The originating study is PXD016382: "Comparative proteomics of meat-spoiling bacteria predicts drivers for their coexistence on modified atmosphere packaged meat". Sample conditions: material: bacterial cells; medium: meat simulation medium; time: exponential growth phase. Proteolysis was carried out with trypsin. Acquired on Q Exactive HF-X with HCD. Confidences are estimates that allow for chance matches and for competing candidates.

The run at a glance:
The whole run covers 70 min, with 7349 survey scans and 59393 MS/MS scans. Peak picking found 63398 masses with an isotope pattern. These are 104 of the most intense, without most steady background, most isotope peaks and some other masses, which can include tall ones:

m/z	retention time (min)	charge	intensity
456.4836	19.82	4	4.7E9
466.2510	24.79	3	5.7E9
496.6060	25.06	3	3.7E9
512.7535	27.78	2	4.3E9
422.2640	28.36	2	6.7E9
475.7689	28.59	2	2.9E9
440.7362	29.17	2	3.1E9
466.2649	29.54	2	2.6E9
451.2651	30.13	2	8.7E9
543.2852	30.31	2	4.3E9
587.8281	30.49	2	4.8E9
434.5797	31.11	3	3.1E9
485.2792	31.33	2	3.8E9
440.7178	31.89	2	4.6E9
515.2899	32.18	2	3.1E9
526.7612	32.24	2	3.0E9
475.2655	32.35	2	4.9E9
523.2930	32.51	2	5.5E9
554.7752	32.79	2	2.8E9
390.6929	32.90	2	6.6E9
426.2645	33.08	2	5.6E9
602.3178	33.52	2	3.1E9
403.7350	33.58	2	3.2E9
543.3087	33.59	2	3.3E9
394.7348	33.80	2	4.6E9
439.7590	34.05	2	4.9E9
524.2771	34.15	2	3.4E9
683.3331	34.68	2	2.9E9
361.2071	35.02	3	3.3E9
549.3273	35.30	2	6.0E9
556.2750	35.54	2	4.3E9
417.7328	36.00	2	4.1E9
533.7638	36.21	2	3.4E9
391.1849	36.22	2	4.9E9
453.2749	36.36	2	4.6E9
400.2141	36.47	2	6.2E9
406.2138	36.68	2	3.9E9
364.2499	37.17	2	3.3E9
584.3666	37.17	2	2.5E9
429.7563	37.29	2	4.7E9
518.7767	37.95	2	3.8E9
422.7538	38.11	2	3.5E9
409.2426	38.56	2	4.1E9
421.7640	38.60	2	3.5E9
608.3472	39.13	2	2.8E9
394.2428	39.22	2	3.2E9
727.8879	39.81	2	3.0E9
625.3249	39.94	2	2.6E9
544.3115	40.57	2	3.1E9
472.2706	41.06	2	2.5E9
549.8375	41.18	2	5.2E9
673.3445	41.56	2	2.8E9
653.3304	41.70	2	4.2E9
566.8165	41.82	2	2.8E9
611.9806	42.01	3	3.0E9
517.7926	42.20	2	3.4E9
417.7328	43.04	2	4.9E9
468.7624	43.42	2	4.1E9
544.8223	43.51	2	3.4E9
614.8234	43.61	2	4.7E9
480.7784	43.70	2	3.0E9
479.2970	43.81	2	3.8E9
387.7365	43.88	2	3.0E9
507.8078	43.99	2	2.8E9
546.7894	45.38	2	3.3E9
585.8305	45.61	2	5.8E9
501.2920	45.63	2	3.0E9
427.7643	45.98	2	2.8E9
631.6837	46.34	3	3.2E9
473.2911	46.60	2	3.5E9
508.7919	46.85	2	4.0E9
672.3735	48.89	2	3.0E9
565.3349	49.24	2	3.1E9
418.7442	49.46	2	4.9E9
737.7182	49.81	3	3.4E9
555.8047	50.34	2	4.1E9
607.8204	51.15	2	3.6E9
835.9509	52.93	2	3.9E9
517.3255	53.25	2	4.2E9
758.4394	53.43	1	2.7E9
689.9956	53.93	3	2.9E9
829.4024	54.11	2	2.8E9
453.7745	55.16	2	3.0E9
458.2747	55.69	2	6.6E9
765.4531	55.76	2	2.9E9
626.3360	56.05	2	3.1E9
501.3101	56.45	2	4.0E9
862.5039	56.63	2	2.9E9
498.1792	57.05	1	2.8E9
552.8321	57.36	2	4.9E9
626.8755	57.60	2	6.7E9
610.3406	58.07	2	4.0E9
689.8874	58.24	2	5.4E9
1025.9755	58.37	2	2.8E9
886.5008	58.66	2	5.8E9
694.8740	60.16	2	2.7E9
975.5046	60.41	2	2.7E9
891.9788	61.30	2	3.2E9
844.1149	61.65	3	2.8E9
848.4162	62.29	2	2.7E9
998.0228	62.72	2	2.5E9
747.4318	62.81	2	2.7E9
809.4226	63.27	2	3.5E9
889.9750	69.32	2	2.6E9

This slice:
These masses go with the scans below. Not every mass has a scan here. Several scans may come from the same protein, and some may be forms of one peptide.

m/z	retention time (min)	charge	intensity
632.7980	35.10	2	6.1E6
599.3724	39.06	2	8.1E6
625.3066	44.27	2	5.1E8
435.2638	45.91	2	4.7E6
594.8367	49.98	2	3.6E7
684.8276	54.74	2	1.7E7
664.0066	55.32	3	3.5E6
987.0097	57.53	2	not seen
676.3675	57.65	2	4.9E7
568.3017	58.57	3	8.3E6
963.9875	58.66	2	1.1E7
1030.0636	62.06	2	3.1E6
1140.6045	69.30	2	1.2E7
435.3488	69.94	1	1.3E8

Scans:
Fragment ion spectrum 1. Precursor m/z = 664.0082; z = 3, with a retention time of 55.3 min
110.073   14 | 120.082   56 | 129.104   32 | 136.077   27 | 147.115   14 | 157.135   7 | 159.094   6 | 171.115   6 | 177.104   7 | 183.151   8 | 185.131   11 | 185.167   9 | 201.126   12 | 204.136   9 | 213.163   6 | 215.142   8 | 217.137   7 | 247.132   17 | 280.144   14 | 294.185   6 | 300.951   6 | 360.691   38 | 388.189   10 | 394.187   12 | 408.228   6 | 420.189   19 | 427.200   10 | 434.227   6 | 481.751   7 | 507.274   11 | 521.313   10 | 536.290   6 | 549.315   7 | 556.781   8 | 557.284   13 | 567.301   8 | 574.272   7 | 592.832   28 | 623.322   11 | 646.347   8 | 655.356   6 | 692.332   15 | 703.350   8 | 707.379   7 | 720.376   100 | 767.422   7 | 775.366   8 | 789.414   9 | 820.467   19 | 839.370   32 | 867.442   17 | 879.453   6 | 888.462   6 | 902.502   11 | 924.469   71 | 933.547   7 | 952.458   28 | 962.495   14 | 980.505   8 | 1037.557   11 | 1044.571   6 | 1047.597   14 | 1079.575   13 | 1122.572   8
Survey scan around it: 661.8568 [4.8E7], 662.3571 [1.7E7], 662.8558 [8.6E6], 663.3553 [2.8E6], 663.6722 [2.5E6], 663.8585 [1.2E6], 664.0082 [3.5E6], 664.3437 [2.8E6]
Peak assignments:
720.376: y6
924.469: y8
120.082: immonium F
360.691: y6^2
839.370: b7
129.104: y1-H2O
952.458: b8
136.077: immonium Y
420.189: b7^2
867.442: y7
692.332: b6
147.115: y1
1037.557: y9
623.322: y5
427.200: PSNQ internal
775.366: b7-CH4SO
1122.572: b10
703.350: y6-NH3
574.272: PSNQF internal
434.227: y7^2
171.115: GL internal
888.462: b8-CH4SO
536.290: y4
294.185: y2
Call: YKDDGLM[Oxidation]ILGFPSNQFK picked at isotope +1
Confidence: secure, 99%

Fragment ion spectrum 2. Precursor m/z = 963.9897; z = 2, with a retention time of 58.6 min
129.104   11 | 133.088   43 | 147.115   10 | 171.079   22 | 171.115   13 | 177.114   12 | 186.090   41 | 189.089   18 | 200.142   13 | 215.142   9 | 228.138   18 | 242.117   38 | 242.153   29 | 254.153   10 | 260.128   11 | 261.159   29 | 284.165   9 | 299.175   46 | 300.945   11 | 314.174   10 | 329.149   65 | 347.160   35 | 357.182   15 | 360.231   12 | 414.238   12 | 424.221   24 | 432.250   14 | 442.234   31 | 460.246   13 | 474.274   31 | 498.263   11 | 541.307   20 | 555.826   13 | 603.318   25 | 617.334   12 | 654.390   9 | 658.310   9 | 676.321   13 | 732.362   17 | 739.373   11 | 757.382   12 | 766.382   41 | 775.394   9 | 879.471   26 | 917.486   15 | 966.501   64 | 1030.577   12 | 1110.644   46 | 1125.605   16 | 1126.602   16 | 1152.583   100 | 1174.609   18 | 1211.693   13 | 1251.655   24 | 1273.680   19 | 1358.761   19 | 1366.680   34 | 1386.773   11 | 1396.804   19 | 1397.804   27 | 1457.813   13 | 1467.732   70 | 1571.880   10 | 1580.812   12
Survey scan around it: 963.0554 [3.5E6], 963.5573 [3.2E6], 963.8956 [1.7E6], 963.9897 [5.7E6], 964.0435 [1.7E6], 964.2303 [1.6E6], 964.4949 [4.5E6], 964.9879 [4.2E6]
Peak assignments:
1152.583: y9
1467.732: y12
329.149: b4-H2O
966.501: y8
766.382: y6
242.117: b3-H2O
347.160: b4
1366.680: y11
442.234: b5-H2O
474.274: y4
261.159: y2
879.471: y7
603.318: y5
1251.655: y10
171.079: b2-H2O
189.089: b2
432.250: a5
460.246: b5
676.321: b7
1580.812: y13
360.231: y3
757.382: b8-H2O
260.128: b3
129.104: y1-H2O
147.115: y1
658.310: b7-H2O
775.394: b8
215.142: IT internal
Call: TSASITDVWSLYENVNK
Confidence: secure, 99%

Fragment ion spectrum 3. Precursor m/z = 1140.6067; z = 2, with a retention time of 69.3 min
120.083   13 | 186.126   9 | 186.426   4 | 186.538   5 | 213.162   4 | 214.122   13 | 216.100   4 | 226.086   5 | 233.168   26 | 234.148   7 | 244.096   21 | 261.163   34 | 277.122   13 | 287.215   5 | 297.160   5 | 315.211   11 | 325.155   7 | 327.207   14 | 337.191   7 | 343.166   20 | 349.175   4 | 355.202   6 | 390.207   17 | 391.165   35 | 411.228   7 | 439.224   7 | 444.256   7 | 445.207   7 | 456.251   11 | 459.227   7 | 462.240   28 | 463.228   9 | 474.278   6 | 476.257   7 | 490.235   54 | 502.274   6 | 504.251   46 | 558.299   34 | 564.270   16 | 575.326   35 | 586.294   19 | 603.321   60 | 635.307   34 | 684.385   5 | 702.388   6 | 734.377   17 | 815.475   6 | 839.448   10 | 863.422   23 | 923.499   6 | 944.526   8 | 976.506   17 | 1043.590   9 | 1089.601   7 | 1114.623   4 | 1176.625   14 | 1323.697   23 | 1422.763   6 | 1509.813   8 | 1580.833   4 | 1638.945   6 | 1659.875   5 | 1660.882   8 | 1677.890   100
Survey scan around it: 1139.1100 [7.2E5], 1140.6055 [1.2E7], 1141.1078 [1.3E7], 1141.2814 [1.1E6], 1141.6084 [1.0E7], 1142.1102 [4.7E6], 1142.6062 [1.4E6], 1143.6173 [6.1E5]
Peak assignments:
1677.890: y16
603.321: b5
490.235: FENV internal
504.251: b4
391.165: FEN internal
575.326: a5
635.307: y6
261.163: b2
233.168: a2
863.422: y8
1323.697: y12
244.096: EN internal
343.166: ENV internal
586.294: b5-NH3
976.506: y9
390.207: b3
734.377: y7
564.270: y5
1176.625: y11
214.122: NV internal
120.083: immonium F
277.122: FE internal
839.448: y16^2
186.126: NV-CO internal
1660.882: y16-H2O iso1
234.148: y2
1089.601: y10
476.257: a4
325.155: ENV-H2O internal
445.207: y4-H2O
355.202: VPAS internal
1422.763: y13
502.274: PASVF internal
1659.875: y16-H2O
226.086: EN-H2O internal
349.175: y3
216.100: TN internal
1580.833: y15
Call: IFENVPASVFSLIEVATNDSK
Confidence: secure, 99%

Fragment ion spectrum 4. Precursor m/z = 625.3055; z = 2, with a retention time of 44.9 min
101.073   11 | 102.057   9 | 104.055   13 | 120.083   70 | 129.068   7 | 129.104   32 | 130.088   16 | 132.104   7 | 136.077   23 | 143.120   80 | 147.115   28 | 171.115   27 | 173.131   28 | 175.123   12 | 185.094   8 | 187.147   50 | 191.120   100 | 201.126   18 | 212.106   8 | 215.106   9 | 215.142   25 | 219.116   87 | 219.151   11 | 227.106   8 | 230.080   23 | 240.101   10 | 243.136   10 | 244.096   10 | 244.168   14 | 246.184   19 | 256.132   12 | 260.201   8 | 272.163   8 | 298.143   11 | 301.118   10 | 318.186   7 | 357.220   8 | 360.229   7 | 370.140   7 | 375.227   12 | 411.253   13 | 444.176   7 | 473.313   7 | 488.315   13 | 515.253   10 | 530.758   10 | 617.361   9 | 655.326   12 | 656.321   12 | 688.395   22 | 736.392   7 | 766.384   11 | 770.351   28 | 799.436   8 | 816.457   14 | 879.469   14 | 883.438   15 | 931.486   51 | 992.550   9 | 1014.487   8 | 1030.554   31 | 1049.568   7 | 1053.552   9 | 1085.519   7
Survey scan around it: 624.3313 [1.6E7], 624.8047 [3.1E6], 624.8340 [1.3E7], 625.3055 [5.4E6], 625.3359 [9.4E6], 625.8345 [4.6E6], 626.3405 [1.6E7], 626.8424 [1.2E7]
Peak assignments:
147.115: y1
130.088: y1-NH3
104.055: immonium M
375.227: y3
530.758: y9^2
357.220: y3-H2O
260.201: y2
Call: TSPNDMIDDIK picked at isotope +1
Confidence: uncertain, 50%
Alternative assignments: anything else, uncertain, 50%

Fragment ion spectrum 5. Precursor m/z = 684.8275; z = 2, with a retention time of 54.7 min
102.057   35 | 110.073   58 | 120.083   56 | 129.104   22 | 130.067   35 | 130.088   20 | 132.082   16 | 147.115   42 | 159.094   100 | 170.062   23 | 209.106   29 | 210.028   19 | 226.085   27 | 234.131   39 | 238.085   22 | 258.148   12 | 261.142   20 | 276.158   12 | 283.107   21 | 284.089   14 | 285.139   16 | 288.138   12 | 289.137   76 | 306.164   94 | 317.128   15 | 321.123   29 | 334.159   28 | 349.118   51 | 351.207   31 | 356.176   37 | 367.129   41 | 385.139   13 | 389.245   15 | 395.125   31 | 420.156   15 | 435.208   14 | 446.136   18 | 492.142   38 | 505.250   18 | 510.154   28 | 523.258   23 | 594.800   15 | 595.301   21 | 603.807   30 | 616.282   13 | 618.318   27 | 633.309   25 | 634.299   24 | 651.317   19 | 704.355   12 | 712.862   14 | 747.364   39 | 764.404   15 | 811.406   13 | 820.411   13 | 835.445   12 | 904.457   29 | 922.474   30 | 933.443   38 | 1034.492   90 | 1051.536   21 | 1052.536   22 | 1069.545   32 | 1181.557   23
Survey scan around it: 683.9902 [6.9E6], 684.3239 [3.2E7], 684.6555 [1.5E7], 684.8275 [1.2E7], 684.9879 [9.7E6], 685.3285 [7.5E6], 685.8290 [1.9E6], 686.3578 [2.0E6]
Peak assignments:
159.094: immonium W
306.164: a2
1034.492: y8
120.083: immonium F
147.115: y1
747.364: y6
933.443: y7
102.057: immonium E
334.159: b2
618.318: y5
1181.557: y9
129.104: y1-H2O
130.088: y1-NH3
389.245: y3
435.208: b3
258.148: y2-H2O
276.158: y2
Call: WFTWENDLEK picked at isotope +1
Confidence: secure, 99%

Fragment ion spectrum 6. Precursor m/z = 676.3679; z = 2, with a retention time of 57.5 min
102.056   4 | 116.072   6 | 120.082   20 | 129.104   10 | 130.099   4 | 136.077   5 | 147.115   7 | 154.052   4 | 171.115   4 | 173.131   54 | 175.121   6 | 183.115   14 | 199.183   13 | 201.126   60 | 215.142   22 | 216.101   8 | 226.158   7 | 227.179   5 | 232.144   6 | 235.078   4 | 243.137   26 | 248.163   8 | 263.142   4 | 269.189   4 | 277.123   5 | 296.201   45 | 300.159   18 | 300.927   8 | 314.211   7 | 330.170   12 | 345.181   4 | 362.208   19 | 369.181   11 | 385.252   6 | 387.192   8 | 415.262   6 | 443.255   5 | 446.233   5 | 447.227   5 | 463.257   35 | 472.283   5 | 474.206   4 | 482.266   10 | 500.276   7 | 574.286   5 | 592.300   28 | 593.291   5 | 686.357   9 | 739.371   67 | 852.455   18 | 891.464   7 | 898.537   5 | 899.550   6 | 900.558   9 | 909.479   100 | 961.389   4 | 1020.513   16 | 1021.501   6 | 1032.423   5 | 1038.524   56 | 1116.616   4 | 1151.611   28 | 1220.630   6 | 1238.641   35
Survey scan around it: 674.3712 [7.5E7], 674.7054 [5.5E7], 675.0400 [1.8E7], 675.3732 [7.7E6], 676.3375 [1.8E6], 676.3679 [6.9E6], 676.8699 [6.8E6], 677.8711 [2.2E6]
Peak assignments:
909.479: y8
739.371: y6
201.126: b2
1038.524: y9
173.131: a2
296.201: b3-H2O
463.257: y4
1238.641: y11
592.300: y5
1151.611: y10
243.137: LE internal
215.142: LE-CO internal
120.082: immonium F
362.208: y3
300.159: LEG internal
852.455: y7
1020.513: y9-H2O
183.115: b2-H2O
330.170: SLE internal
129.104: y1-H2O
482.266: b5-H2O
248.163: y2
216.101: TN internal
387.192: SLEG internal
500.276: b5
314.211: b3
147.115: y1
891.464: y8-H2O
1021.501: y9-NH3
1220.630: y11-H2O
415.262: a4
443.255: b4
574.286: y5-H2O
472.283: a5
446.233: y4-NH3
277.123: FE internal
447.227: EGLF internal
345.181: y3-NH3
171.115: GL internal
102.056: immonium E
Call: ISLEGLFETNTK
Confidence: secure, 99%

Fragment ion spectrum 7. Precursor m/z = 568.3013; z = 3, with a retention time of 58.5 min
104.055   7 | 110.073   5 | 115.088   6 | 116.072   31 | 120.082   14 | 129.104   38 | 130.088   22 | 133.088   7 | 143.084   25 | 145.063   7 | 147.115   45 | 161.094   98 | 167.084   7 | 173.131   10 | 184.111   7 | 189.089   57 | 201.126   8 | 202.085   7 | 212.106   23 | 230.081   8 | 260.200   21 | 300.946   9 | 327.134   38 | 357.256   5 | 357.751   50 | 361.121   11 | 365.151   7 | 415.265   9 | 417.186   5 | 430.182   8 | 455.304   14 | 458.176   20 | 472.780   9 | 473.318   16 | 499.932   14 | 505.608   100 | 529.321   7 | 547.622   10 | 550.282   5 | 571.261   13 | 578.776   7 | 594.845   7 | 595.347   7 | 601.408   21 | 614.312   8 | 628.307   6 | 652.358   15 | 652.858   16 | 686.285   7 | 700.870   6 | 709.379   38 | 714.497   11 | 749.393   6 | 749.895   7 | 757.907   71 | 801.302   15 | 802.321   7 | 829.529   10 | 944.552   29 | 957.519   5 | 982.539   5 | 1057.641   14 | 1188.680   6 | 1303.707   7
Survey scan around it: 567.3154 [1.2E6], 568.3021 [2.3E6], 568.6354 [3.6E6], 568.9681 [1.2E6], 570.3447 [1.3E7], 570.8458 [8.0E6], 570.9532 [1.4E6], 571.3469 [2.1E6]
Peak assignments:
505.608: y13^3
161.094: a2
757.907: y13^2
189.089: b2
357.751: y6^2
147.115: y1
129.104: y1-H2O
709.379: y12^2
327.134: PND internal
944.552: y8
212.106: PN internal
130.088: y1-NH3
601.408: y5
260.200: y2
458.176: PNDM internal
473.318: y4
652.858: y11^2 iso1
652.358: y11^2
1057.641: y9
455.304: y4-H2O
571.261: PNDMI internal
714.497: y6
361.121: NDM internal
829.529: y7
415.265: y7^2
472.780: y8^2
230.081: ND internal
184.111: PN-CO internal
529.321: y9^2
595.347: y10^2 iso1
104.055: immonium M
1303.707: y11
749.895: y13-NH3^2 iso1
202.085: ND-CO internal
594.845: y10^2
686.285: PNDMID internal
700.870: y12-NH3^2
749.393: y13-NH3^2
1188.680: y10
Call: TSPNDMIDDIKNVLK
Confidence: secure, 99%

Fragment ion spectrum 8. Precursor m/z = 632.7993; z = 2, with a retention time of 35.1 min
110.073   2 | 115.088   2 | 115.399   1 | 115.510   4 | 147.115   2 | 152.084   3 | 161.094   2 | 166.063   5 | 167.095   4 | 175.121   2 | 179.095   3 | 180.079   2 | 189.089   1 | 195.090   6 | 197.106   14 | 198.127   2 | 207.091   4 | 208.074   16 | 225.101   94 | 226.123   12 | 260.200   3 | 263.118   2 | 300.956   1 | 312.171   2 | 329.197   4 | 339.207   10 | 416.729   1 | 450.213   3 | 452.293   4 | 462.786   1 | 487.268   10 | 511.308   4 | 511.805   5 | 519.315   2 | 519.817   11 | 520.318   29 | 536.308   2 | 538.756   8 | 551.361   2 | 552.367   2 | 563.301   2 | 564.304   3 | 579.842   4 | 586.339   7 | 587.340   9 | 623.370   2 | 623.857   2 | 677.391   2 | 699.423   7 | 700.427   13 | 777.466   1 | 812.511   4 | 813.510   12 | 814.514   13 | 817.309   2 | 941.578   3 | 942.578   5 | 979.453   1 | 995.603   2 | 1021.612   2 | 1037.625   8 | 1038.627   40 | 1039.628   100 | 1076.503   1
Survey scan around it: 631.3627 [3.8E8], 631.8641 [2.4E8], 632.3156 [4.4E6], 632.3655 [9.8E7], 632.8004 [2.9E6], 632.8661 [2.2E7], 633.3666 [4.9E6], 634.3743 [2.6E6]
Against scan 7, this peptide measures about 438.30 Da lighter. The peaks in common include that scan's b2, y1 and y2. Moved by the same mass, divided by the ion's charge: that scan's y13^2 to 538.756 (y9^2 here).
Peak assignments:
538.756: y9^2
260.200: y2
161.094: a2
147.115: y1
1076.503: y9
979.453: y8
189.089: b2
Call: TSPNDM[Oxidation]IDDIK
Confidence: probable, 90%
Probable co-eluting peptide: SHPQILVGTPGR, charge 2, m/z 631.36; its peaks: y1 175.121, b2 225.101, y3 329.197, b4 450.213, y5 487.268, b5 563.301, y6 586.339, y7 699.423, y8 812.511, y10 1037.625

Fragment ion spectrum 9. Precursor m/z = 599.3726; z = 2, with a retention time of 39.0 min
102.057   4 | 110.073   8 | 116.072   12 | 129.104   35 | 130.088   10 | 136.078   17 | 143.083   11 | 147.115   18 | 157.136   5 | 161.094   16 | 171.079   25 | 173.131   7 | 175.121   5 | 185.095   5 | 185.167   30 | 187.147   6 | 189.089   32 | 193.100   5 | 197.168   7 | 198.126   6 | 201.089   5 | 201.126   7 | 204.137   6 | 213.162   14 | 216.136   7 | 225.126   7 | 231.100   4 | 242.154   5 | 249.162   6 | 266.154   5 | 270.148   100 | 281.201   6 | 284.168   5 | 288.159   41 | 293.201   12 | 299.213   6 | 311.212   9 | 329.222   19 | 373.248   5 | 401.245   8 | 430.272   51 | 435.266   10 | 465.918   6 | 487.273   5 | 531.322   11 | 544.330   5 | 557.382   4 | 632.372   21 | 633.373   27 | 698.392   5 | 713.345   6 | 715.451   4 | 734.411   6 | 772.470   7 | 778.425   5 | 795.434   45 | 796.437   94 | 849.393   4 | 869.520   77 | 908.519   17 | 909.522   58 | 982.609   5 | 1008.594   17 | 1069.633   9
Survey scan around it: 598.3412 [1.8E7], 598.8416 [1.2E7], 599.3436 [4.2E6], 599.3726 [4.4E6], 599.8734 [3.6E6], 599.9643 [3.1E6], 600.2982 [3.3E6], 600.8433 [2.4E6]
Peak assignments:
869.520: y9
430.272: y4-H2O
129.104: y1-H2O
329.222: b3
147.115: y1
435.266: y9^2
130.088: y1-NH3
311.212: b3-H2O
1069.633: y11
772.470: y8
216.136: b2
198.126: b2-H2O
982.609: y10
715.451: y7
Call: KSIPGPLGSTIK
Confidence: probable, 90%
Probable co-eluting peptide: STVIYTTPSVK, charge 2, m/z 598.34; its peaks: b2 189.089, b3 288.159, b4 401.245, y5 531.322, y6 632.372, y7 795.434, y8 908.519

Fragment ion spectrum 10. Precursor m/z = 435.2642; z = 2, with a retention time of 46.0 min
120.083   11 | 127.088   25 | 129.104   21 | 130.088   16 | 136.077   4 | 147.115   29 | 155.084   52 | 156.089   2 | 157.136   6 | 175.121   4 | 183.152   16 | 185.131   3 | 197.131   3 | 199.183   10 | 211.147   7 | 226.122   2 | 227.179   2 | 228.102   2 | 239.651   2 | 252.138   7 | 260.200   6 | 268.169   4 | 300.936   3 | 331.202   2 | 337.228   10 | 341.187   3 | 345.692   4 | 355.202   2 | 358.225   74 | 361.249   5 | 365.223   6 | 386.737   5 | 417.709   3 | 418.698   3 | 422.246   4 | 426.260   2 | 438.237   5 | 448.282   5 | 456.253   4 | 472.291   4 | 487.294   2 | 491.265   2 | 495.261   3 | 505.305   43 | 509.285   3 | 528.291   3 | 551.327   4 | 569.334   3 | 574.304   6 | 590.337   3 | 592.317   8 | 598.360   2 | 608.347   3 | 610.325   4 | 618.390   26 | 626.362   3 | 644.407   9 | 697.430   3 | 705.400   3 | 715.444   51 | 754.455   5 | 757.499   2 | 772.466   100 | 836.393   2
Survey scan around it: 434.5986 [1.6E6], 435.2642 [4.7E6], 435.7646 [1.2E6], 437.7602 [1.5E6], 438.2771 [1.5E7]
Relative to scan 9, this peptide measures about 328.22 Da lighter. Recurring here: that scan's y1, y7 and y8.
Peak assignments:
772.466: y8
358.225: y7^2
155.084: b2
715.444: y7
505.305: y5
147.115: y1
618.390: y6
127.088: a2
129.104: y1-H2O
130.088: y1-NH3
183.152: PL-CO internal
337.228: a4
592.317: b7-H2O
211.147: PL internal
252.138: b3
260.200: y2
365.223: b4
754.455: y8-H2O
448.282: y4
386.737: y8^2
361.249: y3
268.169: GPL internal
610.325: b7
422.246: b5
456.253: PLGST internal
697.430: y7-H2O
705.400: b8-H2O
569.334: PLGSTI internal
355.202: PLGS internal
156.089: b2 iso1
487.294: y5-H2O
491.265: b6-H2O
426.260: p-H2O^2
Call: PGPLGSTIK
Confidence: secure, 99%

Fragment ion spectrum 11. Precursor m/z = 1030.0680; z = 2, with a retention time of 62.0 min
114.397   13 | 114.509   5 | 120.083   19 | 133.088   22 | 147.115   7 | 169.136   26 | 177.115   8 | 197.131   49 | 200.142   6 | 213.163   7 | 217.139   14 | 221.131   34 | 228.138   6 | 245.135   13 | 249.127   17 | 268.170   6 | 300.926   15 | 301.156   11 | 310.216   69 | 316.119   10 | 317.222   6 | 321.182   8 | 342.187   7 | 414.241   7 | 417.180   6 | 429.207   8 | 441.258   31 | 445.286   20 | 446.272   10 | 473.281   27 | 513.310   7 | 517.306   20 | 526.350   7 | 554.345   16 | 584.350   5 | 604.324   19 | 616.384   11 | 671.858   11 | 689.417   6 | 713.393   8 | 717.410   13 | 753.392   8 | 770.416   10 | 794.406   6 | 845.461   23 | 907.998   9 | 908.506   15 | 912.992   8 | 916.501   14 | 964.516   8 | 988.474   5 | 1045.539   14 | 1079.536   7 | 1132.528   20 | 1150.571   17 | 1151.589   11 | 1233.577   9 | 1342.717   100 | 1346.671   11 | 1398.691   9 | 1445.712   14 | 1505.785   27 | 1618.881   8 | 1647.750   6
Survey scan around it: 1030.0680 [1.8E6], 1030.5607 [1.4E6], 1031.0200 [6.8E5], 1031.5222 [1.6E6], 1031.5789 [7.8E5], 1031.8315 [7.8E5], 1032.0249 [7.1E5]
Peak assignments:
1342.717: y12
310.216: IPV internal
441.258: b4
473.281: PVLY internal
1505.785: y13
845.461: y7
554.345: b5
908.506: y16^2 iso1
217.139: a2
916.501: y8
1045.539: y9
717.410: b6
245.135: b2
671.858: y12^2
907.998: y16^2
753.392: y13^2
321.182: y3
1618.881: y14
342.187: b3
147.115: y1
526.350: a5
689.417: a6
Call: MIPVLYPTVEAPWQISSK
Confidence: secure, 99%

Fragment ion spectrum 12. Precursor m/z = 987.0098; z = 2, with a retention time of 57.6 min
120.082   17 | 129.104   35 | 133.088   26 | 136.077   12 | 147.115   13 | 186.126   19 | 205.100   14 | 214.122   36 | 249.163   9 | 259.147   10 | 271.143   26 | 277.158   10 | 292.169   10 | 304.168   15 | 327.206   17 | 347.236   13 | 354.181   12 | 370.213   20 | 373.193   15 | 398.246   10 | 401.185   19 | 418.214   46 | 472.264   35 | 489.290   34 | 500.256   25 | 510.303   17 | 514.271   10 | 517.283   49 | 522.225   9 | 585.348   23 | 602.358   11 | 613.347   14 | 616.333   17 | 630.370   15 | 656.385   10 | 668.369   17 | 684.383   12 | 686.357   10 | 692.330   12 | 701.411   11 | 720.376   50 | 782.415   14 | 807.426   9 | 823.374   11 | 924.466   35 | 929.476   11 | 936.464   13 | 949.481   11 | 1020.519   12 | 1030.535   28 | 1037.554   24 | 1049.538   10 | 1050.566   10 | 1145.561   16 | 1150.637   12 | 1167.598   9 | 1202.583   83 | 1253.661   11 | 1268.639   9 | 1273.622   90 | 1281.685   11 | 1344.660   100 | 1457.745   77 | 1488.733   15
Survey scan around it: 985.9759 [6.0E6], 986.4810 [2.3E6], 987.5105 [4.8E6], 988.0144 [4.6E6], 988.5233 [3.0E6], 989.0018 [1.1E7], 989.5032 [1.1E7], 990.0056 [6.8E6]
Peak assignments:
720.376: y6
924.466: y8
129.104: y1-H2O
1037.554: y9
120.082: immonium F
936.464: b8
147.115: y1
1020.519: y9-NH3
1150.637: y10
692.330: b6
136.077: immonium Y
823.374: b7
1281.685: y11
277.158: y2-NH3
1049.538: b9
292.169: b2
522.225: b4
Call: YKDDGLMILGFPSNQFK
Confidence: secure, 99%

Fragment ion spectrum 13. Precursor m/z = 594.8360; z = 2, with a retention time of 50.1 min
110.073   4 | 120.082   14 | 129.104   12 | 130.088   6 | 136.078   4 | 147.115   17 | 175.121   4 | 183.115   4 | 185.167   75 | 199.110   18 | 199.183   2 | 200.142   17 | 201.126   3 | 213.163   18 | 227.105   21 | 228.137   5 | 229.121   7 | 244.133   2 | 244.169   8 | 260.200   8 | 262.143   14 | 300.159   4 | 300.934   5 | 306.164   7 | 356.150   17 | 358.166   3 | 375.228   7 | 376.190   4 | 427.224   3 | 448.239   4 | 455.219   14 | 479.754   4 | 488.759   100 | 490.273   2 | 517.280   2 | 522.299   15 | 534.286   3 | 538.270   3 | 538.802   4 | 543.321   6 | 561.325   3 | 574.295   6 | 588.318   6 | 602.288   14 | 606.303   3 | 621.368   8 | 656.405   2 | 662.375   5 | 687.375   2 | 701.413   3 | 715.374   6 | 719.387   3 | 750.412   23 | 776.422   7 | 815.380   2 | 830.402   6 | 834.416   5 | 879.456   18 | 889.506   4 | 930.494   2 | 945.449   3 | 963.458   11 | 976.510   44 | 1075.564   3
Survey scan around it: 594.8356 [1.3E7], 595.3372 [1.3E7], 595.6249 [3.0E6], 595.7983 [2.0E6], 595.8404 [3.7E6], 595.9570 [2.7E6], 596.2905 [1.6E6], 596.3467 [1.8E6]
Peak assignments:
488.759: y8^2
185.167: a2
976.510: y8
750.412: y6
227.105: PE internal
199.110: PE-CO internal
879.456: y7
213.163: b2
356.150: PEE internal
147.115: y1
522.299: y4
455.219: PEEV internal
120.082: immonium F
602.288: PEEVF internal
262.143: y2
129.104: y1-H2O
621.368: y5
229.121: EV internal
375.228: y3
130.088: y1-NH3
715.374: PEEVFI internal
479.754: y8-H2O^2
376.190: EVF internal
358.166: EEV internal
201.126: EV-CO internal
244.133: y2-H2O
Call: VIPEEVFIDK
Confidence: secure, 99%
Probable co-eluting peptide: LPWHIPADLK, charge 2, m/z 595.35; its peaks: y2 260.200, b4 534.286, y5 543.321, y6 656.405, b8 930.494

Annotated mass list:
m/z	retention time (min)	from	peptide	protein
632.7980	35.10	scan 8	TSPNDM[Oxidation]IDDIK	Glutathione peroxidase (A0A9Q3SZB2)
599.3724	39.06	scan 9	KSIPGPLGSTIK	Glutathione peroxidase (A0A9Q3SZB2)
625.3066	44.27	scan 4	TSPNDMIDDIK picked at isotope +1 (uncertain)	Glutathione peroxidase (A0A9Q3SZB2), if the peptide is right
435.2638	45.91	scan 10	PGPLGSTIK	Glutathione peroxidase (A0A9Q3SZB2)
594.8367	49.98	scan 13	VIPEEVFIDK	Polyketide cyclase (A0A9Q3SZL0)
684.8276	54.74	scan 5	WFTWENDLEK picked at isotope +1	Polyketide cyclase (A0A9Q3SZL0)
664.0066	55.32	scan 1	YKDDGLM[Oxidation]ILGFPSNQFK picked at isotope +1	Glutathione peroxidase (A0A9Q3SZB2)
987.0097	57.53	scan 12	YKDDGLMILGFPSNQFK	Glutathione peroxidase (A0A9Q3SZB2)
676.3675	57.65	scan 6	ISLEGLFETNTK	Polyketide cyclase (A0A9Q3SZL0)
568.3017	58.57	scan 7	TSPNDMIDDIKNVLK	Glutathione peroxidase (A0A9Q3SZB2)
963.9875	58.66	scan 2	TSASITDVWSLYENVNK	Polyketide cyclase (A0A9Q3SZL0)
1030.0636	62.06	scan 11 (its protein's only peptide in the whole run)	MIPVLYPTVEAPWQISSK	TetR/AcrR family transcriptional regulator (A0A9Q3SWU7) (rests on one peptide)
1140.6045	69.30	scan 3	IFENVPASVFSLIEVATNDSK	Polyketide cyclase (A0A9Q3SZL0)
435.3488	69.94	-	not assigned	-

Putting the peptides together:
- Scans 1, 7, 8, 9, 10 and 12: 5 peptides of Glutathione peroxidase (C122C_1780, A0A9Q3SZB2). These scans cover residues 53-69, 112-123 and 145-159 of its 159 residues. Scan 4 may belong here too.
- Scans 2, 3, 5, 6 and 13: 5 peptides of Polyketide cyclase (C122C_0636, A0A9Q3SZL0). These scans cover residues 9-47, 65-74 and 123-143 of its 144 residues.